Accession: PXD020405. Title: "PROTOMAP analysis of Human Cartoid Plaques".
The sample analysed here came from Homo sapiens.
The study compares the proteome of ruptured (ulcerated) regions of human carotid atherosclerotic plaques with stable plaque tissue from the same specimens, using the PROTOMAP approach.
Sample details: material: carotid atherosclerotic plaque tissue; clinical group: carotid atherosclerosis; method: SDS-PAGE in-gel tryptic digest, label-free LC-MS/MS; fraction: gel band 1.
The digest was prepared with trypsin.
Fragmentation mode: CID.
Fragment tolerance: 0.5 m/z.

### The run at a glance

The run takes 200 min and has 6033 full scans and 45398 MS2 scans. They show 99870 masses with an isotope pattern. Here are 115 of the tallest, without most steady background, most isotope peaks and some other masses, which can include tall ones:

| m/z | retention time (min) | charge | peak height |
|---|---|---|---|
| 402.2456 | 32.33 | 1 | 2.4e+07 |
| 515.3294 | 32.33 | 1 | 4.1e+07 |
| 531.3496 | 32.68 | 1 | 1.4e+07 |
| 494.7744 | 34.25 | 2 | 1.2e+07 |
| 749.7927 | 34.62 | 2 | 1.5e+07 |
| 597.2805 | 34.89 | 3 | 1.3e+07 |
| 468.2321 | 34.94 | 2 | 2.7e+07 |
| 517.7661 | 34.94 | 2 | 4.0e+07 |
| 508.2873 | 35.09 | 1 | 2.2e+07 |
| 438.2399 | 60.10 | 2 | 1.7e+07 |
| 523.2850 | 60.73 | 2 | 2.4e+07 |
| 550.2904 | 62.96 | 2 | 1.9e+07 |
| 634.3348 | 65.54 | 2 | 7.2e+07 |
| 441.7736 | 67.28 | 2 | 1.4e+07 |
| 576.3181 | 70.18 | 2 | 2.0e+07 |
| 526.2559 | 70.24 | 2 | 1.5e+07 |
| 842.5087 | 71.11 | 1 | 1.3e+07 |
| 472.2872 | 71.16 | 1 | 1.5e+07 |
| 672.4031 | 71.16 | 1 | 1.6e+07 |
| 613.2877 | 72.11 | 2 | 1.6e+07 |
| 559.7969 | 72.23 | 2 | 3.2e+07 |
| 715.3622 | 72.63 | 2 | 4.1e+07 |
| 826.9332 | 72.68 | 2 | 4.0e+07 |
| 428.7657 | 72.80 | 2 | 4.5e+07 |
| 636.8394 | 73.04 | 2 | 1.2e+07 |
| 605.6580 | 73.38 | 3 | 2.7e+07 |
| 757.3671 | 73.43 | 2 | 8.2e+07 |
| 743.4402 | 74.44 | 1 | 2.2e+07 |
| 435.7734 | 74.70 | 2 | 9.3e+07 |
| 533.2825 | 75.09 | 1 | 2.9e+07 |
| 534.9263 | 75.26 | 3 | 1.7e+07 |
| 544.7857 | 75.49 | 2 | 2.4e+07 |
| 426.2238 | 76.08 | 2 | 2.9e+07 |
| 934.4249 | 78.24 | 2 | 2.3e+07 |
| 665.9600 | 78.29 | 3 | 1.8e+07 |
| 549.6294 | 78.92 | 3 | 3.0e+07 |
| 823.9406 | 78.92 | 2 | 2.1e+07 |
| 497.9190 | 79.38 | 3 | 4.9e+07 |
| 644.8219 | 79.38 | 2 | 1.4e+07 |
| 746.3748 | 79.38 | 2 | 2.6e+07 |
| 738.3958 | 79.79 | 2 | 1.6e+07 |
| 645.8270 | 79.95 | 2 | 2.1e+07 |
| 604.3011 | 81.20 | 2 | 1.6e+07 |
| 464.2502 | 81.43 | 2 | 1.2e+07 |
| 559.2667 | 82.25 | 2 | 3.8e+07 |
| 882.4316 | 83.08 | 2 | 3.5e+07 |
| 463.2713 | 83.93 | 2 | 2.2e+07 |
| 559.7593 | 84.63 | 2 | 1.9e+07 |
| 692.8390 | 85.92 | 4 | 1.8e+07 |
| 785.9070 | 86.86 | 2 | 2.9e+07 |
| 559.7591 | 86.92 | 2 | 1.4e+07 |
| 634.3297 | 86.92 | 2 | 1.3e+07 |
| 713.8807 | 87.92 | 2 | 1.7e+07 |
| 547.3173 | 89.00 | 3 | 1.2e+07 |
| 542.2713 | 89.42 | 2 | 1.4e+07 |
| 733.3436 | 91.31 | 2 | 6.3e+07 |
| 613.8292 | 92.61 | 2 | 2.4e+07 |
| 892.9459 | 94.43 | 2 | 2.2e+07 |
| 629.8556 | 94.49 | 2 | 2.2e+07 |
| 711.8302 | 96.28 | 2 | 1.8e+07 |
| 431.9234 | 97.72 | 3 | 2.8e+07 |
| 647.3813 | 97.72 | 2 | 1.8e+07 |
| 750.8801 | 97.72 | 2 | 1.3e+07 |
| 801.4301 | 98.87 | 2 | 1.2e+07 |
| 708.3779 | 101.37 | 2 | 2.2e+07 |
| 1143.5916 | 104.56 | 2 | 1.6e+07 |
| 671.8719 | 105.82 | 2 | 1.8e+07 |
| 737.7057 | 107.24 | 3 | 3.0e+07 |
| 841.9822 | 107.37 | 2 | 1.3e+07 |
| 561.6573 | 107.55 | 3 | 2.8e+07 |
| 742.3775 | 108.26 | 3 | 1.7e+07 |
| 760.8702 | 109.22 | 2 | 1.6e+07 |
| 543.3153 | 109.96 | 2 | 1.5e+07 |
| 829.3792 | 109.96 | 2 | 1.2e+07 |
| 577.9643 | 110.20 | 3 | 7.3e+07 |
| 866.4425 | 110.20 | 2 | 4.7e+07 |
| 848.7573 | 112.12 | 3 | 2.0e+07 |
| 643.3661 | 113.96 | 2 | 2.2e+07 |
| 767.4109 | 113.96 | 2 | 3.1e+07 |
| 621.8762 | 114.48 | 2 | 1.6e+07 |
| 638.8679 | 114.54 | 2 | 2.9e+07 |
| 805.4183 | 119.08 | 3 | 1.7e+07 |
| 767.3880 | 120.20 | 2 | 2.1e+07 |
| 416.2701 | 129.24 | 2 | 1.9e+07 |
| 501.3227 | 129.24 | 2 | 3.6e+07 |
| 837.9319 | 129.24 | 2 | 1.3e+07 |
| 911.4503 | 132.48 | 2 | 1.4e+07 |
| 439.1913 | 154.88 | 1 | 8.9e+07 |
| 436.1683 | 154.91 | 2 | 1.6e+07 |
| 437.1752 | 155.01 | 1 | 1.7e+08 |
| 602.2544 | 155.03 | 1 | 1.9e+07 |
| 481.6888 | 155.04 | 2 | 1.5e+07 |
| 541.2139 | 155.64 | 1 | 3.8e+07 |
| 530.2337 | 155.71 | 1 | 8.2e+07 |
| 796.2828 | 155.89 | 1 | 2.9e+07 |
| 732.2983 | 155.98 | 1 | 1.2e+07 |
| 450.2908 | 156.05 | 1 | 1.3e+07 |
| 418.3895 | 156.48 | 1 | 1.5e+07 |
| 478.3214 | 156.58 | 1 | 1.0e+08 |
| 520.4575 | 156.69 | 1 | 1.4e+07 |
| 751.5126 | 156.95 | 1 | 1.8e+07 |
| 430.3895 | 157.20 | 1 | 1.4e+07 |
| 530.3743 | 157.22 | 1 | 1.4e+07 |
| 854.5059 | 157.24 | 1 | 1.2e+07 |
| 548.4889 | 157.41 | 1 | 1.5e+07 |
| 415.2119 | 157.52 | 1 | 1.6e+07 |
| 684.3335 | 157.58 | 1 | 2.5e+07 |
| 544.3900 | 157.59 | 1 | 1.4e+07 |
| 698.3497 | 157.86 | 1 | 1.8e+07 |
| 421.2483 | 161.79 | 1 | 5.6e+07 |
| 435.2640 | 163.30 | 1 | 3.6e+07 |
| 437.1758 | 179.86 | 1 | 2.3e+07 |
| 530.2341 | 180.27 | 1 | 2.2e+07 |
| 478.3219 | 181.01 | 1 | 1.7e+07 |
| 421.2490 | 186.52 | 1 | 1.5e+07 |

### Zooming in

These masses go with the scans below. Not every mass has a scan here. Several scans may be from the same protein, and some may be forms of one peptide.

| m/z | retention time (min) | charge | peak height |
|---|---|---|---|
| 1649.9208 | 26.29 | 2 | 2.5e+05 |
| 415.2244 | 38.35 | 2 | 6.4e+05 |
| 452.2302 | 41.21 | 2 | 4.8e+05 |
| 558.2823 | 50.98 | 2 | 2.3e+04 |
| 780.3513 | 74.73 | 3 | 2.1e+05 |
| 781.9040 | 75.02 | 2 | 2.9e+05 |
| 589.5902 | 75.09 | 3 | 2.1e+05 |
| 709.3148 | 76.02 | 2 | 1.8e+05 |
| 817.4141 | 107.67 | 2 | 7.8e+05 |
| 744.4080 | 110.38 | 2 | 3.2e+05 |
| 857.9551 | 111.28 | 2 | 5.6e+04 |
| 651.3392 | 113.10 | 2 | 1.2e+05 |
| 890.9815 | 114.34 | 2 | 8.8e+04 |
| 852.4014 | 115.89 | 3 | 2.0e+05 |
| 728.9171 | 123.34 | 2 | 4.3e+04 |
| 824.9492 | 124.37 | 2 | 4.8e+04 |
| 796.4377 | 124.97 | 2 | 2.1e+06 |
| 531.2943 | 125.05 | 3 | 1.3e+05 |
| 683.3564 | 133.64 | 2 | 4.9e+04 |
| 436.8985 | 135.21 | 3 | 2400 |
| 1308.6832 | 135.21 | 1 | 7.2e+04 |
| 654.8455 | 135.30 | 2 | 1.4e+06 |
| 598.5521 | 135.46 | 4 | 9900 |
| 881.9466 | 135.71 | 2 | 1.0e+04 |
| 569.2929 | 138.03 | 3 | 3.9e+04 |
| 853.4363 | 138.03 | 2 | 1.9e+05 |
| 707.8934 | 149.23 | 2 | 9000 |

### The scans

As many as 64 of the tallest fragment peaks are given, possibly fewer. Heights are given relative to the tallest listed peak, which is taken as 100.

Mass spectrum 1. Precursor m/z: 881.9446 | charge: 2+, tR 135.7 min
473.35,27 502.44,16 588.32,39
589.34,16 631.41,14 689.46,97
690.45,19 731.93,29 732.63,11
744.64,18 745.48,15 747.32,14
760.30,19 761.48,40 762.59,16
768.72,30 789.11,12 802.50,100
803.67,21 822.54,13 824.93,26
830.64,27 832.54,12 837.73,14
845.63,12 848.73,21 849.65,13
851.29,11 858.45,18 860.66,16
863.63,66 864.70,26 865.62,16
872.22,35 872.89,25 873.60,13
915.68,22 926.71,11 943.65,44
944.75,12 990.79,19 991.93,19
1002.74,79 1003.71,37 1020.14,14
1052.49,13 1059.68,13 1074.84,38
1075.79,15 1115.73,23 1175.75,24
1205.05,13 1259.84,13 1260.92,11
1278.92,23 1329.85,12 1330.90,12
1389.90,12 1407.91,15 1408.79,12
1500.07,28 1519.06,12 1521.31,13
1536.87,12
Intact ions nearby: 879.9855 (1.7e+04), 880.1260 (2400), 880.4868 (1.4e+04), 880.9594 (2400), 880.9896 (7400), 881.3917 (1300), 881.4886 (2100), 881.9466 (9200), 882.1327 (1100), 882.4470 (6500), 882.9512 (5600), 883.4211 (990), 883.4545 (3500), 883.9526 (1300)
Peak assignments: y5 (588.32) | y6 +T (689.46) | y7 +L (802.50) | y8 +I (915.68) | y9 +S (1002.74) | y10 +L (1115.73) | y11 +Y (1278.92) | y12 +E (1407.91) | y13^2 +Q (768.72) | b6 (761.48) | b7 +S (848.73) | b9 +IL (1074.84) | b10 +T (1175.75) | y12-H2O (1389.90) | b5-NH3 (631.41) | b6-NH3 (744.64) | b7-H2O (830.64) | b8-H2O (943.65) | b11-H2O (1329.85) | y5+i (589.34) | y6+i (690.45) | b6+i (762.59) | y7+i (803.67) | b7+i (849.65) | b8-H2O+i (944.75) | y9+i (1003.71) | b9+i (1075.79) | b11-H2O+i (1330.90) | y12+i (1408.79)
Top hit: NIQEYLSILTD[Carbamidomethyl]PDGK (50%); else NIQEYLSILTDPD[Carbamidomethyl]GK (20%)
Source protein: Apolipoprotein B-100 (APOB, P04114), if the peptide is right

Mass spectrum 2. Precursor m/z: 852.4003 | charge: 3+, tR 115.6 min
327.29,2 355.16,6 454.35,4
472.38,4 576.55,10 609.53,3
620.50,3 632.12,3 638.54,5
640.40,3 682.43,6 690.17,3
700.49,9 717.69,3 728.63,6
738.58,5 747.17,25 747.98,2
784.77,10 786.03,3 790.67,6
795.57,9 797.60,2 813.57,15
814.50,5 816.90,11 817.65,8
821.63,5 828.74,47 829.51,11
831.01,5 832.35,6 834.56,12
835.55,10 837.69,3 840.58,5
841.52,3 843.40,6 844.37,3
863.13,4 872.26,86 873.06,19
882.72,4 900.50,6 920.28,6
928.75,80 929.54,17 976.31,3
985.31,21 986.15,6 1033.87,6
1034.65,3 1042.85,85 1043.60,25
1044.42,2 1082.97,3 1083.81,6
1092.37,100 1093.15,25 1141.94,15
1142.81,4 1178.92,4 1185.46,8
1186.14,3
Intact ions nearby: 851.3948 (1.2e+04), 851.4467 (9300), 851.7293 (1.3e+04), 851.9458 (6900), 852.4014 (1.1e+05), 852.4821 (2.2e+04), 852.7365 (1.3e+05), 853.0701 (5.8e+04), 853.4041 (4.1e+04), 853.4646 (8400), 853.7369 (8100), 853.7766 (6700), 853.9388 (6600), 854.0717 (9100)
Peak assignments: y6 (821.63) | y10^2 (576.55) | y11^2 +Q (640.40) | y13^2 +NV (747.17) | y14^2 +Y (828.74) | y15^2 +S (872.26) | y16^2 +L (928.75) | y17^2 +L (985.31) | y18^2 +D (1042.85) | y19^2 +V (1092.37) | y20^2 +V (1141.94) | y21^2 +S (1185.46) | b5 (472.38) | b7 +DL (700.49) | b8 +L (813.57) | b9 +S (900.50) | b7-H2O (682.43) | b8-H2O (795.57) | b8+i (814.50)
Top hit: ADSVVDLLSYNVQGSGETTYD[Carbamidomethyl]HK (35%); else ADSVVDLLSYNVQGSGETTYDH[Carbamidomethyl]K (20%); else ADSVVDLLSYNVQGSGE[Carbamidomethyl]TTYDHK (10%)
Source protein: Apolipoprotein B-100 (APOB, P04114), if the peptide is right

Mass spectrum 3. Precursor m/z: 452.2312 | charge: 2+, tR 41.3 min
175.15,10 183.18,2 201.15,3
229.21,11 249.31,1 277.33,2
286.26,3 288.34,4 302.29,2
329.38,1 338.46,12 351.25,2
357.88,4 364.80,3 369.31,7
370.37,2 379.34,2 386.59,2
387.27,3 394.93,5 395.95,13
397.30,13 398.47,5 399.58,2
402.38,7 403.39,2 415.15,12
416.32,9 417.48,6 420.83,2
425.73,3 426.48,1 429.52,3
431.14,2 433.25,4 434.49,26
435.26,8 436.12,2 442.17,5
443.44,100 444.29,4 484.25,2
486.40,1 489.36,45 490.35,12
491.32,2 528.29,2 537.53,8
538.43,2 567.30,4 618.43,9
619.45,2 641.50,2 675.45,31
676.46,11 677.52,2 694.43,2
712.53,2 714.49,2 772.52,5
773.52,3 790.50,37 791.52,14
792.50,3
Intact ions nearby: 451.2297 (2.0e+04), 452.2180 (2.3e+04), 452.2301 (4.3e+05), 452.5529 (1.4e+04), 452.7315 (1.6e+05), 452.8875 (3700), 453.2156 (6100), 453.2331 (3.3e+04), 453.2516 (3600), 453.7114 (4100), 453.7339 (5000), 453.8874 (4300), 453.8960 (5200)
Peak assignments: y1 +R (175.15) | y2 +L (288.34) | y3 +N (402.38) | y4 +S (489.36) | y5 +E (618.43) | y6 +G (675.45) | y6^2 (338.46) | y7 +N[Deamidated] (790.50) | y7^2 (395.95) | b2 +LN[Deamidated] (229.21) | b3 +G (286.26) | b4 +E (415.15) | y7-H2O (772.52) | b4-H2O (397.30) | a2 (201.15) | precursor-H2O^2 (443.44) | b4-H2O+i (398.47) | y3+i (403.39) | y4+i (490.35) | y5+i (619.45) | y6+i (676.46) | y7+i (791.52)
Top hit: LN[Deamidated]GESNLR (99%)
Source protein: Apolipoprotein B-100 (APOB, P04114)

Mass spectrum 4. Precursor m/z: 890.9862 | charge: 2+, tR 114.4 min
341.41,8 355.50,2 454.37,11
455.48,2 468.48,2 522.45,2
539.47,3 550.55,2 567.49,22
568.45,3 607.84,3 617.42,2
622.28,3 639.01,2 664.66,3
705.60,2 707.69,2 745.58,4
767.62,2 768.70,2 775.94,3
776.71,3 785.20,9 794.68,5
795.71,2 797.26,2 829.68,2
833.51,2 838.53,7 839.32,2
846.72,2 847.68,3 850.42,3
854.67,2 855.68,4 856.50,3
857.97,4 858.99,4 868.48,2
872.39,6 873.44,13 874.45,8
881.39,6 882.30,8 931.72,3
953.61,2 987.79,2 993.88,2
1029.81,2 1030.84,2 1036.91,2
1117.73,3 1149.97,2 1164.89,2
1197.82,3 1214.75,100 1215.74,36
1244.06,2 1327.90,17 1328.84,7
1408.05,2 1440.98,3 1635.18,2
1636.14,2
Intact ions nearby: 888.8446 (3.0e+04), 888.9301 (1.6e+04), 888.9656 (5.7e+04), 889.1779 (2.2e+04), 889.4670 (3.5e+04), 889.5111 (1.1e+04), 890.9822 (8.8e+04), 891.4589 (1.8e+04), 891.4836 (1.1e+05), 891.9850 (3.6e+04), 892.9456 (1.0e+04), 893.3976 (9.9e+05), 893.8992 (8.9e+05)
Peak assignments: y5 (617.42) | y6 +Q (745.58) | y7 +E[Carbamidomethyl] (931.72) | y8 +W (1117.73) | y9 +P (1214.75) | y10 +L (1327.90) | y11 +I (1440.98) | y12^2 +Q (785.20) | b3 +IVQ (341.41) | b4 +I (454.37) | b5 +L (567.49) | b6 +P (664.66) | b9 +WE[Carbamidomethyl]Q (1164.89) | y9-NH3 (1197.82) | b5-NH3 (550.55) | a5 (539.47) | precursor-H2O^2 (882.30) | b4+i (455.48) | b5+i (568.45) | y9+i (1215.74) | y10+i (1328.84)
Top hit: IVQILPWE[Carbamidomethyl]QNEQVK (90%)
Source protein: Apolipoprotein B-100 (APOB, P04114)

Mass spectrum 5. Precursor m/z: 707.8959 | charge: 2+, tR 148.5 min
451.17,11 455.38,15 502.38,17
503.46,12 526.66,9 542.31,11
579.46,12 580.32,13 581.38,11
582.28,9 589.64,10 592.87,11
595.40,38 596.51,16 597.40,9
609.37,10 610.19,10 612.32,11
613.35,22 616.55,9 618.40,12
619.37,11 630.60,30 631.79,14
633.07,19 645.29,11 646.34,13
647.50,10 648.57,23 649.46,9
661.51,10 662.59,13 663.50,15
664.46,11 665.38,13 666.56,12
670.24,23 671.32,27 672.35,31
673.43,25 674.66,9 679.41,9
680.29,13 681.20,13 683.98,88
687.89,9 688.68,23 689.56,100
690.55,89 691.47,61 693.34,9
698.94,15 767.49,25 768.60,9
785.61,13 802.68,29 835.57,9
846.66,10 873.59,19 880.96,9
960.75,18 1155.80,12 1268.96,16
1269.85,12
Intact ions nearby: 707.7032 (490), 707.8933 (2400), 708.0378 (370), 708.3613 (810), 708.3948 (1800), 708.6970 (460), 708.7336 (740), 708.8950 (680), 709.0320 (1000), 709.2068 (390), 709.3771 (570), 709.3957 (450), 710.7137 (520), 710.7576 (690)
Peak assignments: y4 (502.38) | y5 +Q (630.60) | y7 +TA (802.68) | y8 +A (873.59) | y9 +S (960.75) | b4 (455.38) | b5 +S (542.31) | b6 +A (613.35) | b11 (1155.80) | b12 +I (1268.96) | b6-H2O (595.40) | b8-H2O (767.49) | b8 or y7-NH3 (785.61) | precursor-H2O^2 (698.94) | b6-H2O+i (596.51) | y5+i (631.79) | b8-H2O+i (768.60) | b12+i (1269.85)
Top hit: [Formyl]-IAELSATAQEIIK (85%)
Source protein: Apolipoprotein B-100 (APOB, P04114)

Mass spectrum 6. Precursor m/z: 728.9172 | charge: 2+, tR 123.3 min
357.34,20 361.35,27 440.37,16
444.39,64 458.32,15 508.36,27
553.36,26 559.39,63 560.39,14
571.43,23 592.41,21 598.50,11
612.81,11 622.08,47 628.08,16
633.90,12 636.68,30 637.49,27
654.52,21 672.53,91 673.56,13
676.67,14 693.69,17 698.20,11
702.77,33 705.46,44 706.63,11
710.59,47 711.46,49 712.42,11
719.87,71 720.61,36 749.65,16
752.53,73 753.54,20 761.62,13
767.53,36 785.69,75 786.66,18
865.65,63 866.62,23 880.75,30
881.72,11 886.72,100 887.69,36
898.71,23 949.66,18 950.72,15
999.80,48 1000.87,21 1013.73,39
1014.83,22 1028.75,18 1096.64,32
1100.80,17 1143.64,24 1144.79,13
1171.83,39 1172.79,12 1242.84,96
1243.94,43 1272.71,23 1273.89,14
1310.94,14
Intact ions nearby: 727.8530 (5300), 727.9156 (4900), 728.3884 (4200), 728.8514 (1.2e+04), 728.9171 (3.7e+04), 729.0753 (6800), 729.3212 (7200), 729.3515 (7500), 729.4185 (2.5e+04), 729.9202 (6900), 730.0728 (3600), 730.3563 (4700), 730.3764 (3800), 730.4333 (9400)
Peak assignments: y3 +PIK (357.34) | y4 +S (444.39) | y5 +D (559.39) | y6 +L (672.53) | y7 +L (785.69) | y8 +T (886.72) | y9 +L (999.80) | y10 +D[Carbamidomethyl] (1171.83) | y11 +A (1242.84) | y11^2 (622.08) | b4 (458.32) | b5 +L (571.43) | b8 +TLL (898.71) | b9 +D (1013.73) | b10 +S (1100.80) | b12 +PI (1310.94) | b4-H2O (440.37) | b5-H2O (553.36) | b6-H2O or y6-H2O (654.52) | precursor-H2O^2 (719.87) | y5+i (560.39) | y6+i (673.56) | y7+i (786.66) | y8+i (887.69) | y9+i (1000.87) | b9+i (1014.83) | y10+i (1172.79) | y11+i (1243.94)
Top hit: TLAD[Carbamidomethyl]LTLLDSPIK (90%)
Source protein: Apolipoprotein B-100 (APOB, P04114)

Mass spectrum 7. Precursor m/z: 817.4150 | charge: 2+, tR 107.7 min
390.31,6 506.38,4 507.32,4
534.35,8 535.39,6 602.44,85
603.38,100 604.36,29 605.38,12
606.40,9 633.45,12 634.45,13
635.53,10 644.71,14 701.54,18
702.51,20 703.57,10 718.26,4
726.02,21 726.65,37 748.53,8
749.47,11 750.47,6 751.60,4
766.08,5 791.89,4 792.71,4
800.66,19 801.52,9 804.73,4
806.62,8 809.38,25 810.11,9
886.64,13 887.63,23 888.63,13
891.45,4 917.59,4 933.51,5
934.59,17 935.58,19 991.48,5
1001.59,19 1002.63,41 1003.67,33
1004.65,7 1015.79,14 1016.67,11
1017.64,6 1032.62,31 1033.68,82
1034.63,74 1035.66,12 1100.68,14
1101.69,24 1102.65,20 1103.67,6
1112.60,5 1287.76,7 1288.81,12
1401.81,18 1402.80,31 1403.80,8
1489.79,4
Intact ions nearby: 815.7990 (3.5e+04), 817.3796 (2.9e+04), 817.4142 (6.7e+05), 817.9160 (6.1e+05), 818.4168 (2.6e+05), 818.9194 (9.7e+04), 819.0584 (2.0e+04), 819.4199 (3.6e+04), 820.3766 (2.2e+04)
Peak assignments: y4 (390.31) | y6 +PD (602.44) | y7 +V (701.54) | y9 +GQ (886.64) | y10 +N[Deamidated] (1001.59) | y11 +V (1100.68) | b4 (534.35) | b5 +V (633.45) | b6 +N[Deamidated] (748.53) | b8 +GQ (933.51) | b9 +V (1032.62) | b10-NH3 (1112.60) | a4 (506.38) | a10 (1101.69)
Top hit: ALYWVN[Deamidated]GQVPDGVSK (90%)
Source protein: Apolipoprotein B-100 (APOB, P04114)

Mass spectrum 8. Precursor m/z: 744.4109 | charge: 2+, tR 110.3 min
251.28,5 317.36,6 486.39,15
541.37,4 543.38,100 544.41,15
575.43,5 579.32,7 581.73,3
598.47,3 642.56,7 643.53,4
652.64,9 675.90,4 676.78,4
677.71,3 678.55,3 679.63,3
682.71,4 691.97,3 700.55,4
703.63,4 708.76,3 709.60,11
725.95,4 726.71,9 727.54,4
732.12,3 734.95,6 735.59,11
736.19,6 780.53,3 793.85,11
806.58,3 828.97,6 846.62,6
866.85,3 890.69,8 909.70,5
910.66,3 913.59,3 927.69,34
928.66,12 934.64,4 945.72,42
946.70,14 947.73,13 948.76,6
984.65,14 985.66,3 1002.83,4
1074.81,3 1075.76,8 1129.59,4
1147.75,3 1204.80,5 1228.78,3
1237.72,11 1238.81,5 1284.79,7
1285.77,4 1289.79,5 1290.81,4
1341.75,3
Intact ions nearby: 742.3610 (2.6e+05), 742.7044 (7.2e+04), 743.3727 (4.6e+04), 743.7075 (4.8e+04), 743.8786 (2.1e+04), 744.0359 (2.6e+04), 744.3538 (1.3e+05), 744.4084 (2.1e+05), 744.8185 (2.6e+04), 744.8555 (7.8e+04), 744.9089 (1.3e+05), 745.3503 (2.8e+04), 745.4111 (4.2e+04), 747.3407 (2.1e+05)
Peak assignments: y4 (543.38) | y5 +V (642.56) | y7 +FT (890.69) | y8 +G (947.73) | y9 +Q (1075.76) | y10 +E (1204.80) | y11^2 +V (652.64) | b5 (541.37) | b6 +G (598.47) | b8 +FT (846.62) | b9 +V (945.72) | b11 +PE[Carbamidomethyl] (1228.78) | b12 +I (1341.75) | b9-H2O (927.69) | precursor-H2O^2 (735.59) | y4+i (544.41) | b9+i (946.70) | y8+i (948.76)
Top hit: ALVEQGFTVPE[Carbamidomethyl]IK (70%)
Source protein: Apolipoprotein B-100 (APOB, P04114), if the peptide is right

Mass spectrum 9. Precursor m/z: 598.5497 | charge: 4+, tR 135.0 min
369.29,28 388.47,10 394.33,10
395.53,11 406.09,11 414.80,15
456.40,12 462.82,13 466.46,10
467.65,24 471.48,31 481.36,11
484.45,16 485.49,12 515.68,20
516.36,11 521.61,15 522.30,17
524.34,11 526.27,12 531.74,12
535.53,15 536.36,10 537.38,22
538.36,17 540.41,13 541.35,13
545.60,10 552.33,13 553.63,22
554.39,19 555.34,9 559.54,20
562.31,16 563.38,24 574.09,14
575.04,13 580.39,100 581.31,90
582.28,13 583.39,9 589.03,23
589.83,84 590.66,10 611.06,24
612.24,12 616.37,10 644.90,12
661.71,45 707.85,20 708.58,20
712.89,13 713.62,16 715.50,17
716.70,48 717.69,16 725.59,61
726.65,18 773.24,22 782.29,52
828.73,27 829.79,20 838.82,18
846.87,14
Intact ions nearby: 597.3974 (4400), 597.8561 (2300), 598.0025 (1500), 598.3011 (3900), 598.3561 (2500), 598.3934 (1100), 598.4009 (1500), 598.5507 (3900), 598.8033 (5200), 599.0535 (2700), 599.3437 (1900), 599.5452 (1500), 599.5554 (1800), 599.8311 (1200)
Peak assignments: y10^2 (537.38) | y11^2 +F (611.06) | y12^2 +T (661.71) | y13^2 +Q[Deamidated] (725.59) | y14^2 +L (782.29) | b5 (616.37) | b8^2 +VLL (471.48) | b12^2 or y19^3 (716.70)
Top hit: DKDQEVLLQ[Deamidated]TFLDDASPGDKR (80%)
Source protein: Apolipoprotein B-100 (APOB, P04114), if the peptide is right

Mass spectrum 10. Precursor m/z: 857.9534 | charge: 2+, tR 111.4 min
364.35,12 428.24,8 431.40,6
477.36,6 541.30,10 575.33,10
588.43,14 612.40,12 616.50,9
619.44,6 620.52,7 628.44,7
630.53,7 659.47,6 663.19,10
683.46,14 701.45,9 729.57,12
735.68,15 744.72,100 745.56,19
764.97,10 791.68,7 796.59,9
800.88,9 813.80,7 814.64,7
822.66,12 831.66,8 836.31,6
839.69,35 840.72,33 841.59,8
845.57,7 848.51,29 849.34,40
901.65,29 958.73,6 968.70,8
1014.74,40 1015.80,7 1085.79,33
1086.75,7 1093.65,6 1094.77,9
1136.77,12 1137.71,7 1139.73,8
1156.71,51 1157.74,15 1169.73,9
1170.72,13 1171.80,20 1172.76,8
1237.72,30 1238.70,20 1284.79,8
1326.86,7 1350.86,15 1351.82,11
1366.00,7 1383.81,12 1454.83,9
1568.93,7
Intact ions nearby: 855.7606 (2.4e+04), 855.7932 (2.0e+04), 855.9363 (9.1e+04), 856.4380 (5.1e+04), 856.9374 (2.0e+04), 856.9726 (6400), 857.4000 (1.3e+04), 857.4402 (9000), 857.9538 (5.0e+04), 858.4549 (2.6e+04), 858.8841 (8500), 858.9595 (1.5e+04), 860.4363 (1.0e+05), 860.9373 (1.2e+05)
Peak assignments: y4 (431.40) | y6 +NA (616.50) | y7 +L (729.57) | y8 +D[Carbamidomethyl] (901.65) | y9 +L (1014.74) | y10 +A (1085.79) | y11 +A (1156.71) | y13 +GI (1326.86) | y15^2 +SD (764.97) | b7 (630.53) | b8 +A (701.45) | b13 (1284.79) | b14 +V (1383.81) | b15 +A (1454.83) | b16 +N (1568.93) | y11-NH3 (1139.73) | b5-H2O (428.24) | b6-H2O (541.30) | b7-H2O (612.40) | b8-H2O (683.46) | b9-H2O (796.59) | b10-H2O (968.70) | precursor-H2O^2 (849.34) | y9+i (1015.80) | y10+i (1086.75) | y11+i (1157.74)
Top hit: SVSDGIAALD[Carbamidomethyl]LNAVANK (90%)
Source protein: Apolipoprotein B-100 (APOB, P04114)

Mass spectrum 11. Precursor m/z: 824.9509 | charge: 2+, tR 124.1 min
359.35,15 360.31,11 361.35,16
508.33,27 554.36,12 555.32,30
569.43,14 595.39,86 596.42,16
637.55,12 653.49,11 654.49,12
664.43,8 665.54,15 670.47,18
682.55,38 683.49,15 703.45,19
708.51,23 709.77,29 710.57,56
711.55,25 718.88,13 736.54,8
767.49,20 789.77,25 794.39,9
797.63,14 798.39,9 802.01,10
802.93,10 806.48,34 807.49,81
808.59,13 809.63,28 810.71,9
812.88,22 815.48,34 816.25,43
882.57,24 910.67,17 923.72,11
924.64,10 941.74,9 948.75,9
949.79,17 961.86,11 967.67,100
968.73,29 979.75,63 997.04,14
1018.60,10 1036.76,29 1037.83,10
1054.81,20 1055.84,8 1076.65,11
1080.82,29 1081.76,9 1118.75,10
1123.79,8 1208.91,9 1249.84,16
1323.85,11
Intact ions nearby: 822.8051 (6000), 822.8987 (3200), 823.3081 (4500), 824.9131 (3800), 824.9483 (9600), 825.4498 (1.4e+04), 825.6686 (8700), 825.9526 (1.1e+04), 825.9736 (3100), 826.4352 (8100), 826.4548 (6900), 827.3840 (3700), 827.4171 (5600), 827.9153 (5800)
Peak assignments: y2 +E[Carbamidomethyl]R (361.35) | y3 +F (508.33) | y4 +S (595.39) | y5 +I (708.51) | y6 +T (809.63) | y7 +T (910.67) | y8 +G (967.67) | y9 +L (1080.82) | y10 +Q (1208.91) | y11 +D (1323.85) | b5 (569.43) | b6 +L (682.55) | b9 +GTT (941.74) | b10 +I (1054.81) | b6-NH3 (665.54) | b9-H2O (923.72) | b10-H2O (1036.76) | b11-H2O (1123.79) | a6 (654.49) | precursor-H2O^2 (816.25) | y4+i (596.42) | b6+i (683.49) | y6+i (810.71) | y8+i (968.73) | b10-H2O+i (1037.83) | b10+i (1055.84) | y9+i (1081.76)
Top hit: VLLDQLGTTISFE[Carbamidomethyl]R (70%)
Source protein: Apolipoprotein B-100 (APOB, P04114), if the peptide is right

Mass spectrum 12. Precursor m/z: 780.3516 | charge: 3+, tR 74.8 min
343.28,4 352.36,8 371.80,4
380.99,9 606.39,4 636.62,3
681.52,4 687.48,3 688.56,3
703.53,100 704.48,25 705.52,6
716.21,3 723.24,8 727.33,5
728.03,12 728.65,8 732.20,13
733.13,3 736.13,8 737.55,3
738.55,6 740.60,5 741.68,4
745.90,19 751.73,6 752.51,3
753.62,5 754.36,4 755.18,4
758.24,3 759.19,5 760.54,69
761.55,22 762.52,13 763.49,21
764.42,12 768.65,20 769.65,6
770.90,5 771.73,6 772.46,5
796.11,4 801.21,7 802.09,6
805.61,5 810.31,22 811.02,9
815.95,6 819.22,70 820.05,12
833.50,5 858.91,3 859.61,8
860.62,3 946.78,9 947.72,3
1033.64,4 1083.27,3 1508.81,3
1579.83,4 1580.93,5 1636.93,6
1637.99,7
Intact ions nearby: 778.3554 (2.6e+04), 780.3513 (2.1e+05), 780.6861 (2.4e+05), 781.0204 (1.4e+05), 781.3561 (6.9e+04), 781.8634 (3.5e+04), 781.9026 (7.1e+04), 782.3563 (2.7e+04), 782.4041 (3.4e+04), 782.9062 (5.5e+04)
Peak assignments: y6 (606.39) | y7 +P (703.53) | y7^2 (352.36) | y9 +GV (859.61) | b6 (833.50) | b14 (1636.93) | b14^2 (819.22) | b20^2 (1083.27) | b11-H2O^2 (688.56) | b12-H2O^2 (732.20) | b13-H2O^2 (760.54) | b14-H2O^2 (810.31) | b17^2 or y10 (946.78) | y7+i (704.48) | y9+i (860.62) | b14+i (1637.99)
Top hit: KYTYNYEAE[Carbamidomethyl]SSSGVPGTADSR (20%); else KYTYNYE[Carbamidomethyl]AESSSGVPGTADSR (20%)
Source protein: Apolipoprotein B-100 (APOB, P04114), if the peptide is right

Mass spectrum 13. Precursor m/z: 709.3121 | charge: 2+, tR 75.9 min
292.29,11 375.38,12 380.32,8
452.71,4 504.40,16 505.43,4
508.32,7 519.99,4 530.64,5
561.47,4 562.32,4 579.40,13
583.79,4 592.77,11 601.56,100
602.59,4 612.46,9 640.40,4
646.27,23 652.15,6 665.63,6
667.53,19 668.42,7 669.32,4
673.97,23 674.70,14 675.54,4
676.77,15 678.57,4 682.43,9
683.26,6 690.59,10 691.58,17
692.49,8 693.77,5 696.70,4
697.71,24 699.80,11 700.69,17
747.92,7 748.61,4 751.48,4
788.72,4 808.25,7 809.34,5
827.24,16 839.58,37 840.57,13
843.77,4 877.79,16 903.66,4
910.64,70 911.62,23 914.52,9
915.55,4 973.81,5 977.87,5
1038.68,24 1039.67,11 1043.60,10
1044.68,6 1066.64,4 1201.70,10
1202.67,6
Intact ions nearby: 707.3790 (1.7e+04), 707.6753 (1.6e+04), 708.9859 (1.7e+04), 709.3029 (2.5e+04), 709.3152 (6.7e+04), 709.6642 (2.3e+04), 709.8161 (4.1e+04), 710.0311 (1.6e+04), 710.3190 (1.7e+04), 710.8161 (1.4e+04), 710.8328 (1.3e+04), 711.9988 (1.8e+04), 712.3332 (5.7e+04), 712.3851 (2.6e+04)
Peak assignments: y3 +SLR (375.38) | y4 +E (504.40) | y5 +Y (667.53) | y6 +D[Carbamidomethyl] (839.58) | y7 +A (910.64) | y8 +Q (1038.68) | y8^2 (519.99) | y9 +Y (1201.70) | y9^2 (601.56) | b3 +SEY (380.32) | b4 +Q (508.32) | b5 +A (579.40) | b6 +D[Carbamidomethyl] (751.48) | b7 +Y (914.52) | b8 +E (1043.60) | b5-H2O (561.47) | b5-NH3 (562.32) | precursor-H2O^2 (700.69) | y4+i (505.43) | y5+i (668.42) | y6+i (840.57) | y7+i (911.62) | b7+i (915.55) | y8+i (1039.67) | b8+i (1044.68) | y9+i (1202.67)
Top hit: SEYQAD[Carbamidomethyl]YESLR (90%)
Source protein: Apolipoprotein B-100 (APOB, P04114)

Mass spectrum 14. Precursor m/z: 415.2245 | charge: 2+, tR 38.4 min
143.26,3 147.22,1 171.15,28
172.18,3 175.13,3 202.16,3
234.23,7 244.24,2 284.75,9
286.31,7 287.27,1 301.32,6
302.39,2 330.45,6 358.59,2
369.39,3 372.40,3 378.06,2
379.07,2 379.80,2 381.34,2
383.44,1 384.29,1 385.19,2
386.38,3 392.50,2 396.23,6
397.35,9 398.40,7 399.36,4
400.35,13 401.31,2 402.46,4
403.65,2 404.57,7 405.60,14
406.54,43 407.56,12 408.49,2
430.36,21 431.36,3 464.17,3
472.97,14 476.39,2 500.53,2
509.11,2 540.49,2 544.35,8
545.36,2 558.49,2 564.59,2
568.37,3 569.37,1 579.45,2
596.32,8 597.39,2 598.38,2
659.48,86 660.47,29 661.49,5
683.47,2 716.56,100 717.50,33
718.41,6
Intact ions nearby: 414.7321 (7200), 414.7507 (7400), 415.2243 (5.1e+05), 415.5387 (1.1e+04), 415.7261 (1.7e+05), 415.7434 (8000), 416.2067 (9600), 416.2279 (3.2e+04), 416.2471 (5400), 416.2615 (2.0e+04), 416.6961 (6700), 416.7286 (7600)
Peak assignments: y2 +SK (234.23) | y4 +PV (430.36) | y5 +N (544.35) | y6 +N[Deamidated] (659.48) | y7 +G (716.56) | b2 +LG (171.15) | b3 +N[Deamidated] (286.31) | b4 +N (400.35) | b6 +PV (596.32) | b7 +S (683.47) | b6-NH3 (579.45) | a2 (143.26) | precursor-H2O^2 (406.54) | b4+i (401.31) | y4+i (431.36) | y5+i (545.36) | b6+i (597.39) | y6+i (660.47) | y7+i (717.50)
Top hit: LGN[Deamidated]NPVSK (80%); else LGNN[Deamidated]PVSK (20%)
Source protein: Apolipoprotein B-100 (APOB, P04114)

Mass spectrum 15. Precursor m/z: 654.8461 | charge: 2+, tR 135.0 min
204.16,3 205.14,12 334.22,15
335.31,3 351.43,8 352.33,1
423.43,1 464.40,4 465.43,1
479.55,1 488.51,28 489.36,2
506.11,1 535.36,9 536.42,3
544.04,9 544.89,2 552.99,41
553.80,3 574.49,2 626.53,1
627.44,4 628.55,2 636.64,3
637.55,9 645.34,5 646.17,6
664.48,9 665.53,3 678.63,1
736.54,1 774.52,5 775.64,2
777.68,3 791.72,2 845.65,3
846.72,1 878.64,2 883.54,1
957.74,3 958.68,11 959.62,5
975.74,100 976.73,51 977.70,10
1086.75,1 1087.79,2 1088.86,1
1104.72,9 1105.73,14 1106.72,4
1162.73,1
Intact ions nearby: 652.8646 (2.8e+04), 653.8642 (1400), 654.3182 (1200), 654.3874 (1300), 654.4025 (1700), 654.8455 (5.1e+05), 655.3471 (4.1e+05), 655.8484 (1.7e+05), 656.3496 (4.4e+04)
Peak assignments: y2 +GK (204.16) | y3 +F (351.43) | y4 +L (464.40) | y5 +A (535.36) | y6 +E (664.48) | y7 +L (777.68) | y8 +T (878.64) | y9 +P (975.74) | y9^2 (488.51) | y10 +E (1104.72) | y10^2 (552.99) | b2 +GF (205.14) | b3 +E (334.22) | b6 +PTL (645.34) | b7 +E (774.52) | b8 +A (845.65) | b9 +L (958.68) | b10 +F (1105.73) | b11 +G (1162.73) | y9-H2O (957.74) | y10-H2O^2 (544.04) | b6-H2O (627.44) | precursor-H2O^2 (646.17) | y3+i (352.33) | y4+i (465.43) | y5+i (536.42) | y6+i (665.53) | b7+i (775.64) | b8+i (846.72) | b9+i (959.62) | y9+i (976.73) | b10+i (1106.72)
Top hit: GFEPTLEALFGK (99%)
Source protein: Apolipoprotein B-100 (APOB, P04114)

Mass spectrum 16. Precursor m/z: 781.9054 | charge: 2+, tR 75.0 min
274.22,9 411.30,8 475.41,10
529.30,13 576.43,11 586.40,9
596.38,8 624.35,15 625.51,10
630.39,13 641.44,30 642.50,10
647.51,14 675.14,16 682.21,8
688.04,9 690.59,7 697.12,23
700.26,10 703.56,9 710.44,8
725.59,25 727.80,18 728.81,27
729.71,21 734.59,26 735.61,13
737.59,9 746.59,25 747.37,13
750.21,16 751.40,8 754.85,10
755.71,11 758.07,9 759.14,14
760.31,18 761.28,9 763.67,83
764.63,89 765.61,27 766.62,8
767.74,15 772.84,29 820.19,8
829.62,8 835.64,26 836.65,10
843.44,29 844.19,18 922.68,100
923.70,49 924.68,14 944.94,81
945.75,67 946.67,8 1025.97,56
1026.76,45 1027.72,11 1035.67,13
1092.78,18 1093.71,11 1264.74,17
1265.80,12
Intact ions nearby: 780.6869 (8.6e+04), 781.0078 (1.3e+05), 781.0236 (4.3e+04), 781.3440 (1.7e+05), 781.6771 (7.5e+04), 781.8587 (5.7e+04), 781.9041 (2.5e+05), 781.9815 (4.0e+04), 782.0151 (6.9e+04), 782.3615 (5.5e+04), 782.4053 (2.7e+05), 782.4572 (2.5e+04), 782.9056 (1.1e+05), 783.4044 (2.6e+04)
Peak assignments: y4 (475.41) | y5 +T (576.43) | y6 +A (647.51) | y7 +S (734.59) | y8 +T (835.64) | y9 +S (922.68) | y10 +I (1035.67) | y11 +G (1092.78) | y12 +D[Carbamidomethyl] (1264.74) | y13^2 +Q (697.12) | y14^2 +G (725.59) | b6 (641.44) | b8 +ST (829.62) | b7-H2O (710.44) | b6+i (642.50) | y7+i (735.61) | y8+i (836.65) | y9+i (923.70) | y11+i (1093.71) | y12+i (1265.80)
Top hit: IGQD[Carbamidomethyl]GISTSATTNLK (90%)
Source protein: Apolipoprotein B-100 (APOB, P04114)

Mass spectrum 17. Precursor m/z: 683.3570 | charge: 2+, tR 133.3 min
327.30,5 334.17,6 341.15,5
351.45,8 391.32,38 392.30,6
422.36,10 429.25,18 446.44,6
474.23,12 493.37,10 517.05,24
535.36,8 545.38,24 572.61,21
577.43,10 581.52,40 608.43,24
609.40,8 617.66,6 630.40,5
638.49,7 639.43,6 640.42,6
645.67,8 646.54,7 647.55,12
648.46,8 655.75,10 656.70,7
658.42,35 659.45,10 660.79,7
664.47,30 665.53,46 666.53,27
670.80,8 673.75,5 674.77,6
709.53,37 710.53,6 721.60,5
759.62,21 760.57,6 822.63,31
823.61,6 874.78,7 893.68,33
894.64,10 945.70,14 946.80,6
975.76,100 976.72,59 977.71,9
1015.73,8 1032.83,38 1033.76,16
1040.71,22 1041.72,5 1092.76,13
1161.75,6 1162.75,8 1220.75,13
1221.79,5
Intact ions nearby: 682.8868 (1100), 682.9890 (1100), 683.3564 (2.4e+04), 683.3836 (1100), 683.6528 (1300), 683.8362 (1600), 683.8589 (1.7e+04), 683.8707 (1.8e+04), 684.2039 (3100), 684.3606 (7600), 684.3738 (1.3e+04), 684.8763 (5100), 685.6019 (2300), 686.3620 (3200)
Peak assignments: y3 +FGK (351.45) | y5 +AL (535.36) | y6 +E (664.47) | y9 +PTL (975.76) | y10 +E[Carbamidomethyl] (1161.75) | y10^2 (581.52) | b3 +GFE[Carbamidomethyl] (391.32) | b9 (1015.73) | b10 +F (1162.75) | y4-H2O (446.44) | y6-NH3 (647.55) | y7-H2O (759.62) | y10-H2O^2 (572.61) | b3+i (392.30) | y9+i (976.72)
Top hit: GFE[Carbamidomethyl]PTLEALFGK (40%)
Source protein: Apolipoprotein B-100 (APOB, P04114), if the peptide is right

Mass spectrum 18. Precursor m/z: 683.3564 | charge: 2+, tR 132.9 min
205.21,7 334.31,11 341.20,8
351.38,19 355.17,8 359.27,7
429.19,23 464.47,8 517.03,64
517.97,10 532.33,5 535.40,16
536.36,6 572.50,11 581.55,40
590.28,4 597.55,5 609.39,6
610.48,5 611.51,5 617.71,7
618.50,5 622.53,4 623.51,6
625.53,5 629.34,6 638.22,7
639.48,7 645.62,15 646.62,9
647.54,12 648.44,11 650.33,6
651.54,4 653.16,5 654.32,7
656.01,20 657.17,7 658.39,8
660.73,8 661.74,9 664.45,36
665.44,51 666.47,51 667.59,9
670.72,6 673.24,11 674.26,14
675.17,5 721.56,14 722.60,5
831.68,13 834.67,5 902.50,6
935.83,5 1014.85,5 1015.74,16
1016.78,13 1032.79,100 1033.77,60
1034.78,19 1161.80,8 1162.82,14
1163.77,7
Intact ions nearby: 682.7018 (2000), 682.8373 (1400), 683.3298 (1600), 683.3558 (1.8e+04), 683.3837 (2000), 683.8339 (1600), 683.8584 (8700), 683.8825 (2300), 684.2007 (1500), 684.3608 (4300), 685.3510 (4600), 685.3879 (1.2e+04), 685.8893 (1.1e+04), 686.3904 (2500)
Relative to scan 15, this peptide measures about 57.02 Da heavier. Shared peaks include that scan's b2, b3, b6, y3, y4 and y5. Shifted by that mass: scan 15's b7 to 831.68, b8 to 902.50, b9 to 1015.74, b10 to 1162.82, y6 to 721.56.
Peak assignments: y3 +FGK (351.38) | y4 +L (464.47) | y5 +A (535.40) | y6 +E[Carbamidomethyl] (721.56) | y7 +L (834.67) | y8 +T (935.83) | y9 +P (1032.79) | y9^2 (517.03) | y10 +E (1161.80) | y10^2 (581.55) | b2 +GF (205.21) | b3 +E (334.31) | b5 +PT (532.33) | b6 +L (645.62) | b7 +E[Carbamidomethyl] (831.68) | b8 +A (902.50) | b9 +L (1015.74) | b10 +F (1162.82) | y9-H2O (1014.85) | y10-H2O^2 (572.50) | y5+i (536.36) | y6+i (722.60) | y9+i (1033.77) | b10+i (1163.77)
Top hit: GFEPTLE[Carbamidomethyl]ALFGK (70%)
Source protein: Apolipoprotein B-100 (APOB, P04114), if the peptide is right

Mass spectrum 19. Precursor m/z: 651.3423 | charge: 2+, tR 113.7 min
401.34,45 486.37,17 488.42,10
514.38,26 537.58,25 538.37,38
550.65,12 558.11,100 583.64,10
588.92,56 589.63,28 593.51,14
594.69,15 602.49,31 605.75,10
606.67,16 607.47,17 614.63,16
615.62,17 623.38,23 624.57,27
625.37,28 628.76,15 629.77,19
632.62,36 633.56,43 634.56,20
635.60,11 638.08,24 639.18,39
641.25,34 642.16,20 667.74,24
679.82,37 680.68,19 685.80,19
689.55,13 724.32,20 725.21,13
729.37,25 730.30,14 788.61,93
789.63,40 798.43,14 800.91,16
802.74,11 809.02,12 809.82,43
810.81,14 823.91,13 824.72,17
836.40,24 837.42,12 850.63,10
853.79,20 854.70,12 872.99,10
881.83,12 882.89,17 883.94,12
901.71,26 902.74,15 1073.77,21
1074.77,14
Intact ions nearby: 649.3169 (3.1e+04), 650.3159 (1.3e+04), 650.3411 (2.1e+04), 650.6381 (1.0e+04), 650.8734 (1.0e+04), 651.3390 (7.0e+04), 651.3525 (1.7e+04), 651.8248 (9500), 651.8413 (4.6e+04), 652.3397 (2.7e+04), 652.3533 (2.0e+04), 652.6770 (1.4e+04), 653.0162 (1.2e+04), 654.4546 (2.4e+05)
Peak assignments: y4 (488.42) | y5 +N (602.49) | y6 +W (788.61) | y7 +I (901.71) | y8 +D[Carbamidomethyl] (1073.77) | y8^2 (537.58) | b3 +IDD[Carbamidomethyl] (401.34) | b4 +I (514.38) | a4 (486.37) | y6+i (789.63) | y7+i (902.74) | y8+i (1074.77)
Top hit: IDD[Carbamidomethyl]IWNLEVK (60%); else ID[Carbamidomethyl]DIWNLEVK (5%)
Source protein: Apolipoprotein B-100 (APOB, P04114), if the peptide is right

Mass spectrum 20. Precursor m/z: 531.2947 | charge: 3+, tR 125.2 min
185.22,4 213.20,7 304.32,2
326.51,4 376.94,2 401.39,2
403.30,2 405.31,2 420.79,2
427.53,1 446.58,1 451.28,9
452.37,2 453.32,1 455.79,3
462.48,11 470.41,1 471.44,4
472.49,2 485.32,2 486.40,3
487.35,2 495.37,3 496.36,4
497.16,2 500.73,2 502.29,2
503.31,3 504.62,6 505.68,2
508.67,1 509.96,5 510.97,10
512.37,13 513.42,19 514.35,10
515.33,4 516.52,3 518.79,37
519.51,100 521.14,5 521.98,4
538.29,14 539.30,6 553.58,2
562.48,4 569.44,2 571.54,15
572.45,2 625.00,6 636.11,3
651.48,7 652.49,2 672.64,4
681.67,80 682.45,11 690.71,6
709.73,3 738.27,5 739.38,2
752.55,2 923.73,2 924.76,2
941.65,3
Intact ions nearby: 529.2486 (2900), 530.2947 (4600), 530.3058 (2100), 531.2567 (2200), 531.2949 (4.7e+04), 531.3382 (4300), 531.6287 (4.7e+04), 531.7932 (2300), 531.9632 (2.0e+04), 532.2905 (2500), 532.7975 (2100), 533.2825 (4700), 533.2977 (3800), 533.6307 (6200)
Peak assignments: y3 +FER (451.28) | y4 +S (538.29) | y5 +I (651.48) | y6^2 +T (376.94) | y8^2 +GT (455.79) | y9^2 +L (512.37) | b2 +VL (213.20) | b9 (941.65) | b9^2 (471.44) | b11^2 +IS (571.54) | y9-H2O^2 (503.31) | y12-H2O^2 (681.67) | b9-H2O^2 (462.48) | b10-H2O^2 (518.79) | b11-H2O^2 (562.48) | a2 (185.22) | y3+i (452.37) | y4+i (539.30) | y5+i (652.49)
Top hit: VLLDQLGTTISFER (99%)
Source protein: Apolipoprotein B-100 (APOB, P04114)

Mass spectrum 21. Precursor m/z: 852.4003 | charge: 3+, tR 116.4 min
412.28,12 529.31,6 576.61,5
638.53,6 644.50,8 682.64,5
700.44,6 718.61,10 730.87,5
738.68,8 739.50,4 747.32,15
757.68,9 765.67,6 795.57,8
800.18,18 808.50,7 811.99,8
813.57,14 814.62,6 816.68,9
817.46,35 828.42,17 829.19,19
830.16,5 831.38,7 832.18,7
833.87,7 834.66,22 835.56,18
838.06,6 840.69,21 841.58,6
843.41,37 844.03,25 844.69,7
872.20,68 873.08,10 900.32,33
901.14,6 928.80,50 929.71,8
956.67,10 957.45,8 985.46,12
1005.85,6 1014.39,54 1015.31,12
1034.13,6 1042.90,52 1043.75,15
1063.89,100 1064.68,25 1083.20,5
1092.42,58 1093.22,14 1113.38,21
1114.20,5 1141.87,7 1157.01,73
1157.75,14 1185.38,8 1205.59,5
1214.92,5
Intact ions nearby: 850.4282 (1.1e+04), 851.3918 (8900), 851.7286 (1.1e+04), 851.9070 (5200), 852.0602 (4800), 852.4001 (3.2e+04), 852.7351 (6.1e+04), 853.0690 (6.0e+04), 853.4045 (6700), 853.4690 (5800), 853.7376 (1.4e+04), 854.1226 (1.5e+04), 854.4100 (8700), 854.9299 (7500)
Peak assignments: y13^2 (718.61) | y14^2 +Y (800.18) | y15^2 +S (843.41) | y16^2 +L (900.32) | y17^2 +L (956.67) | y18^2 +D (1014.39) | y19^2 +V (1063.89) | y20^2 +V (1113.38) | y21^2 +S (1157.01) | b5 (529.31) | b6 +D (644.50) | y6-NH3 (747.32)
Top hit: AD[Carbamidomethyl]SVVDLLSYNVQGSGETTYDHK (25%)
Source protein: Apolipoprotein B-100 (APOB, P04114), if the peptide is right

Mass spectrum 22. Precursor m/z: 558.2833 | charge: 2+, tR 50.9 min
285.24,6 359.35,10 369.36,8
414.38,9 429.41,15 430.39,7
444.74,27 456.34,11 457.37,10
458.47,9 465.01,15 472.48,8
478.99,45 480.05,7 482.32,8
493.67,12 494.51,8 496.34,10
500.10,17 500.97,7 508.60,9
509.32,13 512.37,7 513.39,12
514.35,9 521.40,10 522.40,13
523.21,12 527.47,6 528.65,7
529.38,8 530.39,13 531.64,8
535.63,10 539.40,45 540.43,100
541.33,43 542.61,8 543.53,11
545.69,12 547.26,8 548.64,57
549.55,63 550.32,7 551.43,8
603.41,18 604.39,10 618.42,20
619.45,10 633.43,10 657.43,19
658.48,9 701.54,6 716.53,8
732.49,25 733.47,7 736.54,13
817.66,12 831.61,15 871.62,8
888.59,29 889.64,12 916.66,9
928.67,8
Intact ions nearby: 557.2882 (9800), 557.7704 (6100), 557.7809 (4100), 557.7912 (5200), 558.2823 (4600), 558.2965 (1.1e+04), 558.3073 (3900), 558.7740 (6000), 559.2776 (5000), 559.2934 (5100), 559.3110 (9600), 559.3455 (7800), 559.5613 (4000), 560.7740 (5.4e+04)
Peak assignments: y2 +H[Carbamidomethyl]R (369.36) | y3 +S (456.34) | y4 +F (603.41) | y5 +E (732.49) | y6 +V (831.61) | y7 +G (888.59) | b3 +VQG (285.24) | b5 +VE (513.39) | b5-NH3 (496.34) | precursor-H2O^2 (549.55) | y5+i (733.47) | y7+i (889.64)
Top hit: VQGVEFSH[Carbamidomethyl]R (70%)
Source protein: Apolipoprotein B-100 (APOB, P04114), if the peptide is right

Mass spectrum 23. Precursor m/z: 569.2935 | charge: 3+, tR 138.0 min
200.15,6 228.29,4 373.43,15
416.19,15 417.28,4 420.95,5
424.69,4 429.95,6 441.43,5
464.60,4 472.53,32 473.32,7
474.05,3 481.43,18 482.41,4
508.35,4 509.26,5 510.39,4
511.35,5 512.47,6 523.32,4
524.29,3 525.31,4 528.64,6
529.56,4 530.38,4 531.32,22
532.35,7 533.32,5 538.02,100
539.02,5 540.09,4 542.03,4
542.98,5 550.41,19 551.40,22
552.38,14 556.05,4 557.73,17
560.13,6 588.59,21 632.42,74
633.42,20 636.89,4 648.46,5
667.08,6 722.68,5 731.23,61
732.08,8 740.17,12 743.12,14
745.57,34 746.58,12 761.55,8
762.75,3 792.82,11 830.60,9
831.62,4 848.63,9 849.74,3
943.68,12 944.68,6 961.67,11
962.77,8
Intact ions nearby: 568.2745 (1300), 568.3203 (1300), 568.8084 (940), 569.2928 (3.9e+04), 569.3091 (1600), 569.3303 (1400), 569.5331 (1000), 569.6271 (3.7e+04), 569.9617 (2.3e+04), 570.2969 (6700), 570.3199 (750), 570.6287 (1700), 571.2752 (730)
Peak assignments: y5 (531.32) | y6 +T (632.42) | y7 +L (745.57) | y7^2 (373.43) | y8^2 +I (429.95) | y13^2 (740.17) | b2 +NI (228.29) | b5 +QEY (648.46) | b6 +L (761.55) | b7 +S (848.63) | b8 +I (961.67) | b8^2 (481.43) | b9^2 +L (538.02) | b10^2 +T (588.59) | y13-H2O^2 (731.23) | b7-H2O (830.60) | b8-H2O (943.68) | b8-H2O^2 (472.53) | b13-H2O^2 (743.12) | y4 or b7-H2O^2 (416.19) | y5+i (532.35) | y6+i (633.42) | y7+i (746.58) | b7-H2O+i (831.62) | b7+i (849.74) | b8-H2O+i (944.68) | b8+i (962.77)
Top hit: NIQEYLSILTDPDGK (99%)
Source protein: Apolipoprotein B-100 (APOB, P04114)

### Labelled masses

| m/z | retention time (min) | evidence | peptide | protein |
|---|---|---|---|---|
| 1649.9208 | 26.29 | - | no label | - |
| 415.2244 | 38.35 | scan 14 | LGN[Deamidated]NPVSK (site uncertain) | APOB |
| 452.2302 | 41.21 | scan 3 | LN[Deamidated]GESNLR | APOB |
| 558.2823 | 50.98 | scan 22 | VQGVEFSH[Carbamidomethyl]R (uncertain) | APOB, if the peptide is right |
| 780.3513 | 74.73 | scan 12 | KYTYNYEAE[Carbamidomethyl]SSSGVPGTADSR (only a guess) | APOB, if the peptide is right |
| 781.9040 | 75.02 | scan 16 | IGQD[Carbamidomethyl]GISTSATTNLK | APOB |
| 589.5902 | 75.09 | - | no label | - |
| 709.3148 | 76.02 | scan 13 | SEYQAD[Carbamidomethyl]YESLR | APOB |
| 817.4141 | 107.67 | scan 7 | ALYWVN[Deamidated]GQVPDGVSK | APOB |
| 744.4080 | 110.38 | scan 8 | ALVEQGFTVPE[Carbamidomethyl]IK (uncertain) | APOB, if the peptide is right |
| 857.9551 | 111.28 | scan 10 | SVSDGIAALD[Carbamidomethyl]LNAVANK | APOB |
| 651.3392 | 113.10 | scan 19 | IDD[Carbamidomethyl]IWNLEVK (uncertain) | APOB, if the peptide is right |
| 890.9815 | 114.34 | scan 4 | IVQILPWE[Carbamidomethyl]QNEQVK | APOB |
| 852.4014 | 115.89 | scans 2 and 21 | ADSVVDLLSYNVQGSGETTYD[Carbamidomethyl]HK (only a guess) | APOB, if the peptide is right |
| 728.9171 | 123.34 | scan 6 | TLAD[Carbamidomethyl]LTLLDSPIK | APOB |
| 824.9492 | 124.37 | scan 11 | VLLDQLGTTISFE[Carbamidomethyl]R (uncertain) | APOB, if the peptide is right |
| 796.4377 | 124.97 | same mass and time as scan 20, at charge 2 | VLLDQLGTTISFER | APOB |
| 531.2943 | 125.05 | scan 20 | VLLDQLGTTISFER | APOB |
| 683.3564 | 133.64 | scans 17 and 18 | GFEPTLE[Carbamidomethyl]ALFGK (uncertain) | APOB, if the peptide is right |
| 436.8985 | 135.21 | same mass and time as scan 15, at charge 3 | GFEPTLEALFGK | APOB |
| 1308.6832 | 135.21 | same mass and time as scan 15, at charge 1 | GFEPTLEALFGK | APOB |
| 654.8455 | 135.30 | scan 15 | GFEPTLEALFGK | APOB |
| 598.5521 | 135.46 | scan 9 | DKDQEVLLQ[Deamidated]TFLDDASPGDKR (uncertain) | APOB, if the peptide is right |
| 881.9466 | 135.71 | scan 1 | NIQEYLSILTD[Carbamidomethyl]PDGK (uncertain) | APOB, if the peptide is right |
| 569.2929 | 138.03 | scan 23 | NIQEYLSILTDPDGK | APOB |
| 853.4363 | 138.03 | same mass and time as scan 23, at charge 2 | NIQEYLSILTDPDGK | APOB |
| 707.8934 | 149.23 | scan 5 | [Formyl]-IAELSATAQEIIK | APOB |

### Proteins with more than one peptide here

- Scans 3, 4, 5, 6, 7, 10, 13, 14, 15, 16, 20 and 23: 12 peptides of Apolipoprotein B-100 (APOB, P04114). These scans cover residues 577-590, 696-707, 718-732, 1443-1450, 1514-1521, 1600-1610, 1647-1661, 2013-2025, 2296-2309, 3830-3846, 4447-4461 and 4466-4478 of its 4563 residues. Scans 1, 2, 8, 9, 11, 12, 17, 18, 19, 21 and 22 may belong here too.